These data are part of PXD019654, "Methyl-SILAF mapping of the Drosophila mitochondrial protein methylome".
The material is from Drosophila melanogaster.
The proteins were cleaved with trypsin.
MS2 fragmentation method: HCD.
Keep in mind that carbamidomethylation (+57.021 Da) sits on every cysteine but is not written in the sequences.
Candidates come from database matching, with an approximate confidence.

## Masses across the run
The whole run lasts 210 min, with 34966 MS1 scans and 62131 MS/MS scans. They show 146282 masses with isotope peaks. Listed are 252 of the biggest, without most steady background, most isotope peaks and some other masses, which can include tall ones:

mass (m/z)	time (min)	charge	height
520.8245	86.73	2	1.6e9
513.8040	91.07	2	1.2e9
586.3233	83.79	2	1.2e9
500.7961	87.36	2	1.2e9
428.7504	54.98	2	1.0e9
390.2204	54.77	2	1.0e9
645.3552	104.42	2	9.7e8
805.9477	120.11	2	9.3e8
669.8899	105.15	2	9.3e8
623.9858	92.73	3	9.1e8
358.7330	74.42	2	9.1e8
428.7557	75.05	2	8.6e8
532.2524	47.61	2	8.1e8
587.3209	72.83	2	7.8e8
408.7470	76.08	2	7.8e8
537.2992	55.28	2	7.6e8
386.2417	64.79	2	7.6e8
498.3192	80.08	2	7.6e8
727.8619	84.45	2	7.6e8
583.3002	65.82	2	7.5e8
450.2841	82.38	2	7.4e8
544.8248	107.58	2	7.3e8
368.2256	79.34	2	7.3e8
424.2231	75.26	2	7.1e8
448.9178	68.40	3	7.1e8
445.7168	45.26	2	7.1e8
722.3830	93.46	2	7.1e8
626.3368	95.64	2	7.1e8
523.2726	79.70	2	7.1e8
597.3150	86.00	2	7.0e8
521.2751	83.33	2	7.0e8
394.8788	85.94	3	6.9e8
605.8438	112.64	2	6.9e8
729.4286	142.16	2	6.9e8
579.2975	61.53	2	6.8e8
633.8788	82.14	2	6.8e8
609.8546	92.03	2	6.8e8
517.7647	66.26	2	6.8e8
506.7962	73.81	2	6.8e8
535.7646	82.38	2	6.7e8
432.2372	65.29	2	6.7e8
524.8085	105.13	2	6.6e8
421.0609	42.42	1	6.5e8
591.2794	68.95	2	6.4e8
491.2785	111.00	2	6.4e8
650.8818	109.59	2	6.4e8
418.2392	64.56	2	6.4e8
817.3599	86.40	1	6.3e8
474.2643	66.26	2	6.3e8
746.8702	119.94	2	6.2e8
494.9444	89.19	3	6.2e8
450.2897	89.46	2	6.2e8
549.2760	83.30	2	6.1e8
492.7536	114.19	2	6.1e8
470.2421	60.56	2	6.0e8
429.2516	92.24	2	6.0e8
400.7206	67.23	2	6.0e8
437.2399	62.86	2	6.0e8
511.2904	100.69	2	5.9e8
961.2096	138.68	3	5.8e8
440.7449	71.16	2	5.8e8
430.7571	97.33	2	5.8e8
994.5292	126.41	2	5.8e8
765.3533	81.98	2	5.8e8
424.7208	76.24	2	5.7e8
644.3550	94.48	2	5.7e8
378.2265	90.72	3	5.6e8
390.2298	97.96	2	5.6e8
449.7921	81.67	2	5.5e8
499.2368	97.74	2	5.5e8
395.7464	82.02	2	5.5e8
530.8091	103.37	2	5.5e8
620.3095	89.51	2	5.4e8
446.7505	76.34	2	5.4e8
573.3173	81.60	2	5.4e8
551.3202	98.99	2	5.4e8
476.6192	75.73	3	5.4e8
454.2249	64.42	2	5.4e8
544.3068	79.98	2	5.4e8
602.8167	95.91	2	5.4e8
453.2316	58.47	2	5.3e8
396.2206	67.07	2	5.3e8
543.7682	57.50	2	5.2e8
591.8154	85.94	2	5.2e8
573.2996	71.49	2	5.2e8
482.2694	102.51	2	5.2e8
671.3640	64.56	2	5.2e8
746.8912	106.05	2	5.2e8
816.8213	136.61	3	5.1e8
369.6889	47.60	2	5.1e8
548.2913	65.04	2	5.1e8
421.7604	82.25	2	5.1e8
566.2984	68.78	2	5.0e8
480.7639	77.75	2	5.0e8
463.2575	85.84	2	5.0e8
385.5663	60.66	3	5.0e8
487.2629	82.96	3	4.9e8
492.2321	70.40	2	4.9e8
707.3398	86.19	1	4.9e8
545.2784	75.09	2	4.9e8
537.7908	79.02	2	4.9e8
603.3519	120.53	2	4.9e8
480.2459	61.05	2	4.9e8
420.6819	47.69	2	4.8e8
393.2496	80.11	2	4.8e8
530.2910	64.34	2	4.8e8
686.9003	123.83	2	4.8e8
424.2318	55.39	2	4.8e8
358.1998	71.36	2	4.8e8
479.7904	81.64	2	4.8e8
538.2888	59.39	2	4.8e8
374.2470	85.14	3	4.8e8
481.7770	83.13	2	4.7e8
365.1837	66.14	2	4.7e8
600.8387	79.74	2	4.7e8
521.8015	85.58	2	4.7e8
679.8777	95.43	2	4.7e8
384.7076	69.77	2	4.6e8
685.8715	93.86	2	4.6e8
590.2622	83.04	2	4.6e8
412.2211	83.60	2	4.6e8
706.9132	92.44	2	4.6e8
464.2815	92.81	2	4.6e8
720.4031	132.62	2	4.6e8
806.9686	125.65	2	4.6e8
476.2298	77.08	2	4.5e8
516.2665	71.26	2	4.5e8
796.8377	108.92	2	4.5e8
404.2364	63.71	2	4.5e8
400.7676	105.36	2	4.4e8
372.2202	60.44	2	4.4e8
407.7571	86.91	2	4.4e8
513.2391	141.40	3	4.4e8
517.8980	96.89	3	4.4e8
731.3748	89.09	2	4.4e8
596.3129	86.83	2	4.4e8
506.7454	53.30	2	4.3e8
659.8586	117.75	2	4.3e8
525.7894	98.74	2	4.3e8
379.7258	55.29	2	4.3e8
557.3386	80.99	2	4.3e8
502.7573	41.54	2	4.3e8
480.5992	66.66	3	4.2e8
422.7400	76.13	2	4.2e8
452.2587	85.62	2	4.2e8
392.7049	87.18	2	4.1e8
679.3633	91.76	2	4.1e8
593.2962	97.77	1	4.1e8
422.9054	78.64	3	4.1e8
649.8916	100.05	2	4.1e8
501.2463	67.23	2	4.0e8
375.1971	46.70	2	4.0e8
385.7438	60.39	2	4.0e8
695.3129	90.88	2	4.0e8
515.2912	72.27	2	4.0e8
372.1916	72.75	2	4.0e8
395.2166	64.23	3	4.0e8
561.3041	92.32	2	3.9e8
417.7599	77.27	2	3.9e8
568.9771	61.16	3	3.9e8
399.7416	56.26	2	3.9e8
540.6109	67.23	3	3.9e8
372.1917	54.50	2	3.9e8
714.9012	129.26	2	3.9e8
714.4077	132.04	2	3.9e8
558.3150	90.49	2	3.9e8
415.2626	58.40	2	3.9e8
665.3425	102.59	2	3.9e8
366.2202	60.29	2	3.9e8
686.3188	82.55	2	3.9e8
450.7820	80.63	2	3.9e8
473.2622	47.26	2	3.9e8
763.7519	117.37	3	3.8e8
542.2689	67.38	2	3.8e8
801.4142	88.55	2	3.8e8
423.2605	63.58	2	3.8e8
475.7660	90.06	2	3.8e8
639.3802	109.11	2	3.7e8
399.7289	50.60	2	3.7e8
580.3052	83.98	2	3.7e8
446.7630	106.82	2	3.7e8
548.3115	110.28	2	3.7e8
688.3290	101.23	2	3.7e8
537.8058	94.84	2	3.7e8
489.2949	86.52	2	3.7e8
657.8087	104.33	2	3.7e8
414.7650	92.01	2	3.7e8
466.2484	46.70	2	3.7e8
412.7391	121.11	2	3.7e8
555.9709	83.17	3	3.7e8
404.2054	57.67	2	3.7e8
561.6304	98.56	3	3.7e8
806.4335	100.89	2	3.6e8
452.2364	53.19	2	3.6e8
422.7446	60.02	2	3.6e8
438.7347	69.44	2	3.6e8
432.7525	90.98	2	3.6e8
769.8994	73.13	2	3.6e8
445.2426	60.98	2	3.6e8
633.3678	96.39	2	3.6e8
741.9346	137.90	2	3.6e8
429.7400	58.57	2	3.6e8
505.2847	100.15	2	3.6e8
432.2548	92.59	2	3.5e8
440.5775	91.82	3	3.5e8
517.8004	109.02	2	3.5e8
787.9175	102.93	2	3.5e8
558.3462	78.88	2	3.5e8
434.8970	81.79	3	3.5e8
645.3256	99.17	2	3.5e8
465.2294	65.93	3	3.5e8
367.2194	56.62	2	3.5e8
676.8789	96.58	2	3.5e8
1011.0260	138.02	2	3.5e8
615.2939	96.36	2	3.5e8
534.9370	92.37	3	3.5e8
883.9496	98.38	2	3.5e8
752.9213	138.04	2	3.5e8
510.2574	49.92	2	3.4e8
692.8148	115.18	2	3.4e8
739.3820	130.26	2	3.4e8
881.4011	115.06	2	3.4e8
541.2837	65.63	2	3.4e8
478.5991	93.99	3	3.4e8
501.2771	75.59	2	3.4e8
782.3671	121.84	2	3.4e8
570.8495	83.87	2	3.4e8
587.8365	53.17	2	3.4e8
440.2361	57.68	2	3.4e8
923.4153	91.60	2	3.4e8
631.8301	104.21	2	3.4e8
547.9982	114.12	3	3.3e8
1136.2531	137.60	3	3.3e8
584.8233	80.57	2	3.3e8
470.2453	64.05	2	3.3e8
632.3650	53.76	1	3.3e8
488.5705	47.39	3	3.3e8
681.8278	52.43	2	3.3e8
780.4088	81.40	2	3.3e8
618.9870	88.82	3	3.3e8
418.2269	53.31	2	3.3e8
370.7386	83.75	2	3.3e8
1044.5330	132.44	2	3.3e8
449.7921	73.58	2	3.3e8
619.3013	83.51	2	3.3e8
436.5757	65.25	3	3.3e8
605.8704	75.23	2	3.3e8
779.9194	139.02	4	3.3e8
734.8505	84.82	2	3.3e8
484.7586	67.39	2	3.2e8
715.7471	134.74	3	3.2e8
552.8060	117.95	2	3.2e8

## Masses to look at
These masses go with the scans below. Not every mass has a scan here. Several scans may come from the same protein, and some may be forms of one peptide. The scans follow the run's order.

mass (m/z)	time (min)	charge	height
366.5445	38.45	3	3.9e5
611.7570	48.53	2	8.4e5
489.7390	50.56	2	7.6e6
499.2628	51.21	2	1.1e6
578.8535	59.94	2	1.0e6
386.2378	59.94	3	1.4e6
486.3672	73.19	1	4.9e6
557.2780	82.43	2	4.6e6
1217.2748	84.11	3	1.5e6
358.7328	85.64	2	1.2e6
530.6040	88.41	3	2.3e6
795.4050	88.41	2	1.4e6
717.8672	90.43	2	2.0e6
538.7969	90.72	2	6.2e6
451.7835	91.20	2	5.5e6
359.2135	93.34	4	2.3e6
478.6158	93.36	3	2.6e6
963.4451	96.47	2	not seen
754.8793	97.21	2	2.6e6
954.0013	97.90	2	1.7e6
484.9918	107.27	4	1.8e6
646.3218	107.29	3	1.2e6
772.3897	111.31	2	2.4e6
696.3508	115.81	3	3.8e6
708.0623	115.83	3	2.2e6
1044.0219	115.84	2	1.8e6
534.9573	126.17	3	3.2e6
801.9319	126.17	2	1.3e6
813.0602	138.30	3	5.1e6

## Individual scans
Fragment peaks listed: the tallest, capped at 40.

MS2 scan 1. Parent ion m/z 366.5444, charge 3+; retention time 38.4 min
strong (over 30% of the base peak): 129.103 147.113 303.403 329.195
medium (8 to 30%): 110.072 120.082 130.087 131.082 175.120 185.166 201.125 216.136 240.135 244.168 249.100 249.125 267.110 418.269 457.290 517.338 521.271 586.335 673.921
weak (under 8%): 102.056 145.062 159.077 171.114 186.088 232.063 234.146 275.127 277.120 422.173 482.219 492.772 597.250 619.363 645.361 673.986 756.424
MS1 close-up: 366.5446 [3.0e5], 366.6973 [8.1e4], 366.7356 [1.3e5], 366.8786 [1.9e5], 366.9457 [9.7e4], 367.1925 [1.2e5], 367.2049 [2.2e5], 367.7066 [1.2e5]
Match: IVEHCAIKK
Est. probability: 0.85
Ion assignments:
mz,ion
147.11,y(1)
619.36,y(5)
756.42,y(6)
492.77,y(8)++
240.14,b(4)++
129.10,y(1)-H2O
130.09,y(1)-NH3
185.17,a(2)
482.22,internal HCAI
102.06,immonium E
110.07,immonium H

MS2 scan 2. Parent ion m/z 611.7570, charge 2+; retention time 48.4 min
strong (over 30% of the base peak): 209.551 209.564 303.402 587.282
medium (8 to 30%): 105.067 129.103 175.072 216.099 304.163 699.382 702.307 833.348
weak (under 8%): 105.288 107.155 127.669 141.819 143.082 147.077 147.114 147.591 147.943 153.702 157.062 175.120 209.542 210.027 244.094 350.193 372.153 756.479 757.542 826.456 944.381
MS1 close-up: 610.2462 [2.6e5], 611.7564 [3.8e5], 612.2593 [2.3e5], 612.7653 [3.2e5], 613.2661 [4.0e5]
Match: SSSQMDPADER
Est. probability: 0.99
Ion assignments:
mz,ion
175.12,y(1)
304.16,y(2)
587.28,y(5)
702.31,y(6)
833.35,y(7)
175.07,b(2)
944.38,y(8)-NH3
157.06,b(2)-H2O
244.09,b(3)-H2O
372.15,b(4)-H2O
147.08,a(2)

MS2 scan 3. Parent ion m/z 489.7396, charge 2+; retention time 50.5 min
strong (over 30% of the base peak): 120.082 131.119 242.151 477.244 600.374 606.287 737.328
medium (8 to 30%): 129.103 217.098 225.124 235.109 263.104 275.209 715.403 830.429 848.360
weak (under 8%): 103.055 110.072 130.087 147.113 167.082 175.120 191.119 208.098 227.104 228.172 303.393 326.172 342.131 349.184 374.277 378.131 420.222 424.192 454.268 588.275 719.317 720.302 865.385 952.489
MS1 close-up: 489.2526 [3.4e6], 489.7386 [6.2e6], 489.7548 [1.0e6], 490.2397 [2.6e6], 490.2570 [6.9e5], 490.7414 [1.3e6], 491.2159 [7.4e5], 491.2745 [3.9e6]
Match: LQMEGASSR
Est. probability: 0.99
Ion assignments:
mz,ion
175.12,y(1)
349.18,y(3)
420.22,y(4)
477.24,y(5)
606.29,y(6)
737.33,y(7)
865.39,y(8)
242.15,b(2)
588.28,y(6)-H2O
719.32,y(7)-H2O
720.30,y(7)-NH3
848.36,y(8)-NH3
424.19,y(8)-H2O++
225.12,b(2)-NH3
Further peaks fit a co-eluting peptide: FDDPEVKK, charge 2, m/z 489.25; its peaks: y(1) 147.11, b(2) 263.10, y(2) 275.21, y(3) 374.28, b(3) 378.13, y(5) 600.37, y(6) 715.40, y(7) 830.43

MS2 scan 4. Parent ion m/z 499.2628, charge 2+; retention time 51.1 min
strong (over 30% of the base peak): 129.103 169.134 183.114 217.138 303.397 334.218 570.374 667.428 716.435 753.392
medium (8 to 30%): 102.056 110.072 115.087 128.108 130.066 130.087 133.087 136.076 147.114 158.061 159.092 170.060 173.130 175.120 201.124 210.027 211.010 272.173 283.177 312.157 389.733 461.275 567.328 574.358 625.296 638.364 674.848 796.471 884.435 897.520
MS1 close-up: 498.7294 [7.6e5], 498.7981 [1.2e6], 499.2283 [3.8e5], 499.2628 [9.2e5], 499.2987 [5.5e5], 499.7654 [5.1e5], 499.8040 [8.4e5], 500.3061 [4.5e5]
Match: LMDATYRK
Est. probability: 0.99
Ion assignments:
mz,ion
147.11,y(1)
567.33,y(4)
638.36,y(5)
753.39,y(6)
884.44,y(7)
129.10,y(1)-H2O
130.09,y(1)-NH3
217.14,a(2)
136.08,immonium Y
Further peaks fit a co-eluting peptide: VTEPPKGLR, charge 2, m/z 498.80; its peaks: y(1) 175.12, b(2) 201.12, y(5) 570.37, y(6) 667.43, y(7) 796.47, y(8) 897.52

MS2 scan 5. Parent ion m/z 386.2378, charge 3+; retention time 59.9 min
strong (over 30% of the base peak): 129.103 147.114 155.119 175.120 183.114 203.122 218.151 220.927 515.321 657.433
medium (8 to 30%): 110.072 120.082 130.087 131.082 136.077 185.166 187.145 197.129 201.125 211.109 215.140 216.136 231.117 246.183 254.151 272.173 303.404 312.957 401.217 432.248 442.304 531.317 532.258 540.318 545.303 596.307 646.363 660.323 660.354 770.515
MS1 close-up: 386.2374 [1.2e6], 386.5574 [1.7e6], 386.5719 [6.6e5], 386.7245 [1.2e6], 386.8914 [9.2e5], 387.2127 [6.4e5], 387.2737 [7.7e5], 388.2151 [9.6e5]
Match: EVGTLSKPVVK
Est. probability: 0.99
Ion assignments:
mz,ion
147.11,y(1)
246.18,y(2)
442.30,y(4)
657.43,y(6)
770.52,y(7)
129.10,y(1)-H2O
130.09,y(1)-NH3
211.11,b(2)-H2O
201.13,a(2)

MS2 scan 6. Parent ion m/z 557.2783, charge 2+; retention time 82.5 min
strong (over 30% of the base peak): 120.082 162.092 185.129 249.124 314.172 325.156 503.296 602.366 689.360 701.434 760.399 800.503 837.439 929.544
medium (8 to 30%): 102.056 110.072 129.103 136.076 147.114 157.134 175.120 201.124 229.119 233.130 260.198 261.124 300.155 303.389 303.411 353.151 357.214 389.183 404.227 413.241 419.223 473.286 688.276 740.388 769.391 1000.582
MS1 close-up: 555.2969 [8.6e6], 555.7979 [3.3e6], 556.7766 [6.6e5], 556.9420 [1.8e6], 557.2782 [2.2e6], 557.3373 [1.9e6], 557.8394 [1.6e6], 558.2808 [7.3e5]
Match: FEPSYTELK
Est. probability: 0.99
Ion assignments:
mz,ion
147.11,y(1)
260.20,y(2)
740.39,y(6)
837.44,y(7)
419.22,y(7)++
129.10,y(1)-H2O
249.12,a(2)
102.06,immonium E
120.08,immonium F
136.08,immonium Y
Further peaks fit a co-eluting peptide: IAEVVVVSAAR, charge 2, m/z 557.34; its peaks: y(1) 175.12, b(2) 185.13, b(3) 314.17, y(4) 404.23, b(4) 413.24, y(5) 503.30, y(6) 602.37, y(7) 701.43, y(8) 800.50, y(9) 929.54, y(10) 1000.58

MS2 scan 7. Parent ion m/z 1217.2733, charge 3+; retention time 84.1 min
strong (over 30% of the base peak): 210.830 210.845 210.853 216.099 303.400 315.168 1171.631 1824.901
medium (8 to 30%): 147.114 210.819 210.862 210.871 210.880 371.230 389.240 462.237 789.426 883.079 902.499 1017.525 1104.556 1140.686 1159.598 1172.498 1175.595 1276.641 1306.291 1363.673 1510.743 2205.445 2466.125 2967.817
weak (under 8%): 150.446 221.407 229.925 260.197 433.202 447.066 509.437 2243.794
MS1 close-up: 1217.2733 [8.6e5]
Match: none found

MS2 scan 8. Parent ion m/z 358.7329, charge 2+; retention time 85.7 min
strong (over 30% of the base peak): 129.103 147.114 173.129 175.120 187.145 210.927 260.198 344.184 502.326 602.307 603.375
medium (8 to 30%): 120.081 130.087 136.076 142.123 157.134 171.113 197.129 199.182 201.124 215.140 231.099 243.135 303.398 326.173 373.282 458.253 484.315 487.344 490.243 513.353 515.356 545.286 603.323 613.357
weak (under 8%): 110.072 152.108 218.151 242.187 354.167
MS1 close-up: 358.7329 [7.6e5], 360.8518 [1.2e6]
Match: unidentified

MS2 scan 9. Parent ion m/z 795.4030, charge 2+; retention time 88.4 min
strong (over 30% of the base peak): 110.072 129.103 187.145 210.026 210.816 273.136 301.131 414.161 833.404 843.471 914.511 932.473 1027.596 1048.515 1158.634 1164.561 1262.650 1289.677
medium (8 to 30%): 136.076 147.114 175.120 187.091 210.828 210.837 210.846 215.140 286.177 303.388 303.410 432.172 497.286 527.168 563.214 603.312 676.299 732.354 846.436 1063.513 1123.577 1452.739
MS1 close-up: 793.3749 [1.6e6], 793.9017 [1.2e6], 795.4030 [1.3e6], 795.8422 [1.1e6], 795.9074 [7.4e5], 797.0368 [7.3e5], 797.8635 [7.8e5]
Match: HYMMIAPTIQQTR
Est. probability: 0.99
Ion assignments:
mz,ion
175.12,y(1)
843.47,y(7)
914.51,y(8)
1027.60,y(9)
1158.63,y(10)
1289.68,y(11)
1452.74,y(12)
301.13,b(2)
432.17,b(3)
563.21,b(4)
676.30,b(5)
414.16,b(3)-H2O
273.14,a(2)
187.15,internal TI-CO
215.14,internal TI
110.07,immonium H
136.08,immonium Y

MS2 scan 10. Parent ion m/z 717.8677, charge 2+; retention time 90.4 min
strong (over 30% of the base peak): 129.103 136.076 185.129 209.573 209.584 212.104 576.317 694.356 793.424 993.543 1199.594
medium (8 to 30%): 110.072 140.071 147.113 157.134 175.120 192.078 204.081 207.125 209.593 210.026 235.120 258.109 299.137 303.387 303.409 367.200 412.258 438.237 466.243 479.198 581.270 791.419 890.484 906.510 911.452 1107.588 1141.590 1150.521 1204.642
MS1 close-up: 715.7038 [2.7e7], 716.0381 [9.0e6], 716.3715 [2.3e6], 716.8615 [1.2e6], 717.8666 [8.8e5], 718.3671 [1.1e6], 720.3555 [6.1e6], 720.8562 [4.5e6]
Match: ETPNSIVLDQYR
Est. probability: 0.99
Ion assignments:
mz,ion
175.12,y(1)
466.24,y(3)
581.27,y(4)
694.36,y(5)
793.42,y(6)
906.51,y(7)
993.54,y(8)
1107.59,y(9)
1204.64,y(10)
299.14,internal PNS
136.08,immonium Y

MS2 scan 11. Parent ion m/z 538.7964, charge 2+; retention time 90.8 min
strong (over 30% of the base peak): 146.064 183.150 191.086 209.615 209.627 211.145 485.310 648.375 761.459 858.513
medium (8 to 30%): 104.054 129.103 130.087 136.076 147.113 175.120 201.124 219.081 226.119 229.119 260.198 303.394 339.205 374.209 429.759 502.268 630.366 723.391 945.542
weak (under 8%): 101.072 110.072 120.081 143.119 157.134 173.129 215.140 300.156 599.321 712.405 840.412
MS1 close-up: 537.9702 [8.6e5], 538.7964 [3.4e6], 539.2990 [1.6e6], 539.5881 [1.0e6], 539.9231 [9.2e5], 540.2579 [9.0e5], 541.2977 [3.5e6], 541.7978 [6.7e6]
Match: MSPIYPQLK
Est. probability: 0.99
Ion assignments:
mz,ion
147.11,y(1)
260.20,y(2)
485.31,y(4)
648.38,y(5)
761.46,y(6)
858.51,y(7)
429.76,y(7)++
945.54,y(8)
219.08,b(2)
129.10,y(1)-H2O
130.09,y(1)-NH3
191.09,a(2)
183.15,internal PI-CO
211.15,internal PI
226.12,internal PQ
339.21,internal PQL
374.21,internal PIY
502.27,internal IYPQ
599.32,internal PIYPQ
712.41,internal PIYPQL
101.07,immonium Q
104.05,immonium M
136.08,immonium Y

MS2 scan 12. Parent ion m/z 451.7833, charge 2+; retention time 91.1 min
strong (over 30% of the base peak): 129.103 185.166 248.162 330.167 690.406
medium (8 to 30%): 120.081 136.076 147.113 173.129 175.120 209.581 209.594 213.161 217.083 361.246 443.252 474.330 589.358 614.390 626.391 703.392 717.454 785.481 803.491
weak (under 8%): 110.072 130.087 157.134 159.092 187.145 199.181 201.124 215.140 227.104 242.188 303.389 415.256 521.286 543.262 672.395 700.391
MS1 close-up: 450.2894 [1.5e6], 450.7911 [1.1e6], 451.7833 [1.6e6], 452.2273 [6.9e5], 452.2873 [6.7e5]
Match: VLTDLITK
Est. probability: 0.99
Ion assignments:
mz,ion
147.11,y(1)
248.16,y(2)
361.25,y(3)
474.33,y(4)
589.36,y(5)
690.41,y(6)
803.49,y(7)
213.16,b(2)
129.10,y(1)-H2O
130.09,y(1)-NH3
672.40,y(6)-H2O
785.48,y(7)-H2O
185.17,a(2)
187.15,internal LT-CO
215.14,internal LT
217.08,internal TD
330.17,internal LTD
443.25,internal LTDL

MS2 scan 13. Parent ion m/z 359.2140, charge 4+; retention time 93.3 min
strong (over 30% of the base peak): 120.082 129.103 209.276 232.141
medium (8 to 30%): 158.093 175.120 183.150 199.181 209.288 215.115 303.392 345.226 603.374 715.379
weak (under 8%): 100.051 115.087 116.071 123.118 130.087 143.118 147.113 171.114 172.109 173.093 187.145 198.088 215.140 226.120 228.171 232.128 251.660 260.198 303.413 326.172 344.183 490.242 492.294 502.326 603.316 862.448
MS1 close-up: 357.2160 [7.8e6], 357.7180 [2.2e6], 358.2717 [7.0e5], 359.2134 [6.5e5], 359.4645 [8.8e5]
Match: VKFNKPIDFIGR
Est. probability: 0.90
Ion assignments:
mz,ion
175.12,y(1)
232.14,y(2)
345.23,y(3)
492.29,y(4)
228.17,b(2)
158.09,y(1)-NH3
215.12,y(2)-NH3
143.12,internal IG-CO
171.11,internal IG
326.17,internal PID
120.08,immonium F

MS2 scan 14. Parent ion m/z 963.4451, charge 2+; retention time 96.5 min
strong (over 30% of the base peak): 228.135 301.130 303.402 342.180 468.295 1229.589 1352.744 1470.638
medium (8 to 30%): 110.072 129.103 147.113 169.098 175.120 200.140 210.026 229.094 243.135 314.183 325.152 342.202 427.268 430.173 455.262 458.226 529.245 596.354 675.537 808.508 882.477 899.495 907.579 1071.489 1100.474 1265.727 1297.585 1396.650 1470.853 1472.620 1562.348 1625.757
Match: LNNIPASDGIECEMYAK picked at isotope +1
Est. probability: 0.85
Ion assignments:
mz,ion
147.11,y(1)
1100.47,y(9)
1470.64,y(13)
228.14,b(2)
342.18,b(3)
455.26,b(4)
129.10,y(1)-H2O
325.15,b(3)-NH3
200.14,a(2)
314.18,a(3)
427.27,a(4)

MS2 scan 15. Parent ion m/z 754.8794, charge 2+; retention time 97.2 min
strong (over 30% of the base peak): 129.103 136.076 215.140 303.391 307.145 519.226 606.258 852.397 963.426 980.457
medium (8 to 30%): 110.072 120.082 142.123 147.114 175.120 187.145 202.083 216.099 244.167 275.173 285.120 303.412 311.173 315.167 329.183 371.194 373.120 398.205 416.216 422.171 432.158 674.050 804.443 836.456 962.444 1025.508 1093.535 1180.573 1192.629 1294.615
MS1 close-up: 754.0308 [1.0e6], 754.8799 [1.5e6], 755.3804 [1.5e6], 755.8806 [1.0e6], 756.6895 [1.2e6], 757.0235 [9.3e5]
Match: LTNSLQVFSPDCK
Est. probability: 0.99
Ion assignments:
mz,ion
147.11,y(1)
307.15,y(2)
422.17,y(3)
519.23,y(4)
606.26,y(5)
852.40,y(7)
980.46,y(8)
1093.54,y(9)
1180.57,y(10)
1294.62,y(11)
215.14,b(2)
329.18,b(3)
416.22,b(4)
129.10,y(1)-H2O
962.44,y(8)-H2O
963.43,y(8)-NH3
311.17,b(3)-H2O
398.21,b(4)-H2O
187.15,a(2)
202.08,internal NS
216.10,internal TN
315.17,internal NSL
373.12,internal PDC
120.08,immonium F

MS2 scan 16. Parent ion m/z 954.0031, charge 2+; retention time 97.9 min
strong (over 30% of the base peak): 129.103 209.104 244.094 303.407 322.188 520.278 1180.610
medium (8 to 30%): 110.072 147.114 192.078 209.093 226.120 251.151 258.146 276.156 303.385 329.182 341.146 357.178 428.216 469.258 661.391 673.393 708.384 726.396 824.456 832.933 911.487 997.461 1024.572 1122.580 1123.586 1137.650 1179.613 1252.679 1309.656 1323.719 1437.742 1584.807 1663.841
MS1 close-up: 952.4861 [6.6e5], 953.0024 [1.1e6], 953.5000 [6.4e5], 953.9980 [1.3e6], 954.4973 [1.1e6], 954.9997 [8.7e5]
Match: DKPDQADLLSYGGVTTVK
Est. probability: 0.90
Ion assignments:
mz,ion
147.11,y(1)
661.39,y(7)
824.46,y(8)
911.49,y(9)
1024.57,y(10)
1137.65,y(11)
1252.68,y(12)
1323.72,y(13)
726.40,y(14)++
129.10,y(1)-H2O
226.12,b(2)-H2O

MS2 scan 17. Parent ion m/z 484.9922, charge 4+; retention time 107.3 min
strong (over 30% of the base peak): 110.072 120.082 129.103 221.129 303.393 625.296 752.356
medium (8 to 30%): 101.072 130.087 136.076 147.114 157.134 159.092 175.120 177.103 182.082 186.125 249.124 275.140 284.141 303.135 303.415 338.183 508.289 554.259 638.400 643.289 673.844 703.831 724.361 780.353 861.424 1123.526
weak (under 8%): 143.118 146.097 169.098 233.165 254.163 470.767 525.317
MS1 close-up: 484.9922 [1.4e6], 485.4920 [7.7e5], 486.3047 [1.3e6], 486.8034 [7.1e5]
Match: TFGKPPWFDHVASEYR
Est. probability: 0.99
Ion assignments:
mz,ion
175.12,y(1)
338.18,y(2)
554.26,y(4)
625.30,y(5)
724.36,y(6)
861.42,y(7)
1123.53,y(9)
703.83,y(11)++
752.36,y(12)++
249.12,b(2)
221.13,a(2)
186.13,internal GK
284.14,internal PW
643.29,internal PPWFD
780.35,internal PPWFDH
110.07,immonium H
120.08,immonium F
136.08,immonium Y
159.09,immonium W

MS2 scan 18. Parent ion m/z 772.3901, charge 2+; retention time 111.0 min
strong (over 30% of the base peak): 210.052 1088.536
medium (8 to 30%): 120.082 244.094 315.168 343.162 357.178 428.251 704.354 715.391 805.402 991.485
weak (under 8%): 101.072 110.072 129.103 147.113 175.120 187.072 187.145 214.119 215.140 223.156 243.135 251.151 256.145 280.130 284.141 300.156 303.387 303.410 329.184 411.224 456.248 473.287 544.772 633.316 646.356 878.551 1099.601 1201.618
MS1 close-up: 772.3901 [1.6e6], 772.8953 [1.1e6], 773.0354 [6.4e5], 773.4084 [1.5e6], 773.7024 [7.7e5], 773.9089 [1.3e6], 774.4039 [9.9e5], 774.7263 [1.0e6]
Match: VGGELPWTACGLAGR
Est. probability: 0.99
Ion assignments:
mz,ion
175.12,y(1)
473.29,y(5)
633.32,y(6)
704.35,y(7)
805.40,y(8)
991.49,y(9)
1088.54,y(10)
544.77,y(10)++
1201.62,y(11)
214.12,b(3)
343.16,b(4)
456.25,b(5)
129.10,a(2)
315.17,a(4)
428.25,a(5)
187.07,internal GE
215.14,internal EL-CO
243.14,internal EL
244.09,internal GGE
256.15,internal PW-CO
284.14,internal PW
300.16,internal GEL
357.18,internal GGEL

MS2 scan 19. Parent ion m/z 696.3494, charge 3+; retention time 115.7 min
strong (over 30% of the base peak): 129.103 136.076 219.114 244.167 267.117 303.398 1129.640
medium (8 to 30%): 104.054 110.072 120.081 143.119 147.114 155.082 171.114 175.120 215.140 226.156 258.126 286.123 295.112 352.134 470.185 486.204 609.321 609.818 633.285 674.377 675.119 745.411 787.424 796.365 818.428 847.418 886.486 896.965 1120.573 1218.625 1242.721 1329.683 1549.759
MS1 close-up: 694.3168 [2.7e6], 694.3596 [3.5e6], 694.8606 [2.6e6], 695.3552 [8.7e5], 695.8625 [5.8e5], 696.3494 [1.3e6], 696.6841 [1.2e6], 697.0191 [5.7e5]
Match: YMGYSNEIGESFRPLVPK
Est. probability: 0.90
Ion assignments:
mz,ion
147.11,y(1)
244.17,y(2)
1129.64,y(10)
1242.72,y(11)
896.97,y(16)++
295.11,b(2)
352.13,b(3)
129.10,y(1)-H2O
226.16,y(2)-H2O
267.12,a(2)
143.12,internal IG-CO
171.11,internal IG
104.05,immonium M
120.08,immonium F
136.08,immonium Y

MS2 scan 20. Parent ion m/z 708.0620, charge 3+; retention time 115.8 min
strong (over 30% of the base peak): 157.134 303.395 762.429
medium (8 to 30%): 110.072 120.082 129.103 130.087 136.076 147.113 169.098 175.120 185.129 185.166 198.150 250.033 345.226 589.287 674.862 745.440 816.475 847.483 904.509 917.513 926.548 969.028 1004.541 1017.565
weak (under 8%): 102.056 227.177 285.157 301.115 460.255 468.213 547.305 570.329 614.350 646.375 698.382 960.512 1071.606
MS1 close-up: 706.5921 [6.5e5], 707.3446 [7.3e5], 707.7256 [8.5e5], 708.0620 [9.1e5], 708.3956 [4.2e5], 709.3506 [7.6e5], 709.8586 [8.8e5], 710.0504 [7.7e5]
Match: LAENGLPTGWRPVGSLNLAR picked at isotope +1
Est. probability: 0.90
Ion assignments:
mz,ion
175.12,y(1)
926.55,y(9)
762.43,y(14)++
847.48,y(16)++
904.51,y(17)++
969.03,y(18)++
1004.54,y(19)++
185.13,b(2)
960.51,y(18)-NH3++
468.21,b(5)-NH3
157.13,a(2)
285.16,internal NGL
301.12,internal ENG
102.06,immonium E

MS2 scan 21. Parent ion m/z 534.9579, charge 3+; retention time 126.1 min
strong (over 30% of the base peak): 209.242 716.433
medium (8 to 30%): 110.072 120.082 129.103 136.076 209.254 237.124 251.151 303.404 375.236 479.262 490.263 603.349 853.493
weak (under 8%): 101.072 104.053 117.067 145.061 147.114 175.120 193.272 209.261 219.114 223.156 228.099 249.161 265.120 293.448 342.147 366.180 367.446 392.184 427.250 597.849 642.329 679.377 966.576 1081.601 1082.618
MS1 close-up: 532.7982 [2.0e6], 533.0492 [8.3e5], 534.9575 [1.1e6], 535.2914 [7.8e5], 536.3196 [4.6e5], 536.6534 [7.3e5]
Match: GSTYLDLHILDISR
Est. probability: 0.99
Ion assignments:
mz,ion
175.12,y(1)
375.24,y(3)
490.26,y(4)
603.35,y(5)
716.43,y(6)
853.49,y(7)
427.25,y(7)++
966.58,y(8)
1081.60,y(9)
597.85,y(10)++
679.38,y(11)++
145.06,b(2)
237.12,y(4)-NH3++
228.10,b(3)-H2O
117.07,a(2)
223.16,internal LH-CO
251.15,internal LH
265.12,internal TY
366.18,internal DLH
392.18,internal YLD
479.26,internal LDLH
110.07,immonium H
136.08,immonium Y

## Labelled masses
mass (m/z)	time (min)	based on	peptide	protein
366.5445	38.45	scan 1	IVEHCAIKK	Pdpr
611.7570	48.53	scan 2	SSSQMDPADER	Pdpr
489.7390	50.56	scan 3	LQMEGASSR	bs13c01.y1
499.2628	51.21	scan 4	LMDATYRK	bs13c01.y1
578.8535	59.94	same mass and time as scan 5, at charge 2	EVGTLSKPVVK	Pdpr
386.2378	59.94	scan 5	EVGTLSKPVVK	Pdpr
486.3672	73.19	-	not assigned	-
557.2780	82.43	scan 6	FEPSYTELK	Pdpr
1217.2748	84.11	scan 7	not assigned	-
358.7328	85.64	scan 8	not assigned	-
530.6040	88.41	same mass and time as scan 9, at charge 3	HYMMIAPTIQQTR	Pdpr
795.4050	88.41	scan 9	HYMMIAPTIQQTR	Pdpr
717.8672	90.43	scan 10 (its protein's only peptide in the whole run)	ETPNSIVLDQYR	Cbs (rests on one peptide)
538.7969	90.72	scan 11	MSPIYPQLK	Pdpr
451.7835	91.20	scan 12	VLTDLITK	Pdpr
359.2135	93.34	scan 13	VKFNKPIDFIGR	Pdpr
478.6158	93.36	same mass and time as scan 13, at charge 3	VKFNKPIDFIGR	Pdpr
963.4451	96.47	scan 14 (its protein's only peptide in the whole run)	LNNIPASDGIECEMYAK picked at isotope +1	Cbs (rests on one peptide)
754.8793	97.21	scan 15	LTNSLQVFSPDCK	Pdpr
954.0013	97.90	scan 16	DKPDQADLLSYGGVTTVK	Pdpr
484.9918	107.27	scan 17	TFGKPPWFDHVASEYR	Pdpr
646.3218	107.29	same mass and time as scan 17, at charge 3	TFGKPPWFDHVASEYR	Pdpr
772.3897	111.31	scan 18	VGGELPWTACGLAGR	Pdpr
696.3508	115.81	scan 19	YMGYSNEIGESFRPLVPK	bs13c01.y1
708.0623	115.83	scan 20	LAENGLPTGWRPVGSLNLAR picked at isotope +1	Pdpr
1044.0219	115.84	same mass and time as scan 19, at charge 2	YMGYSNEIGESFRPLVPK	bs13c01.y1
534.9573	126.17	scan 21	GSTYLDLHILDISR	Pdpr
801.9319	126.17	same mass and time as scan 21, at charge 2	GSTYLDLHILDISR	Pdpr
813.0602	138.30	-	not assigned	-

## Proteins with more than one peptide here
- Scans 1, 2, 5, 6, 9, 11, 12, 13, 15, 16, 17, 18, 20 and 21: 14 peptides of FI22513p1 (Pdpr, Q9W4K8). These scans cover residues 32-42, 104-127, 139-158, 232-240, 273-283, 381-393, 425-446, 486-494, 533-548, 618-630, 776-787 and 911-928 of its 939 residues.
- Scans 3, 4 and 19: 3 peptides of Mitochondrial fission process protein 1 (bs13c01.y1, Q9VX02). These scans cover residues 34-51, 76-84 and 154-161 of its 164 residues.
- Scans 10 and 14: 2 peptides of Cystathionine beta-synthase (Cbs, Q9VRD9). These scans cover residues 61-77 and 182-193 of its 522 residues.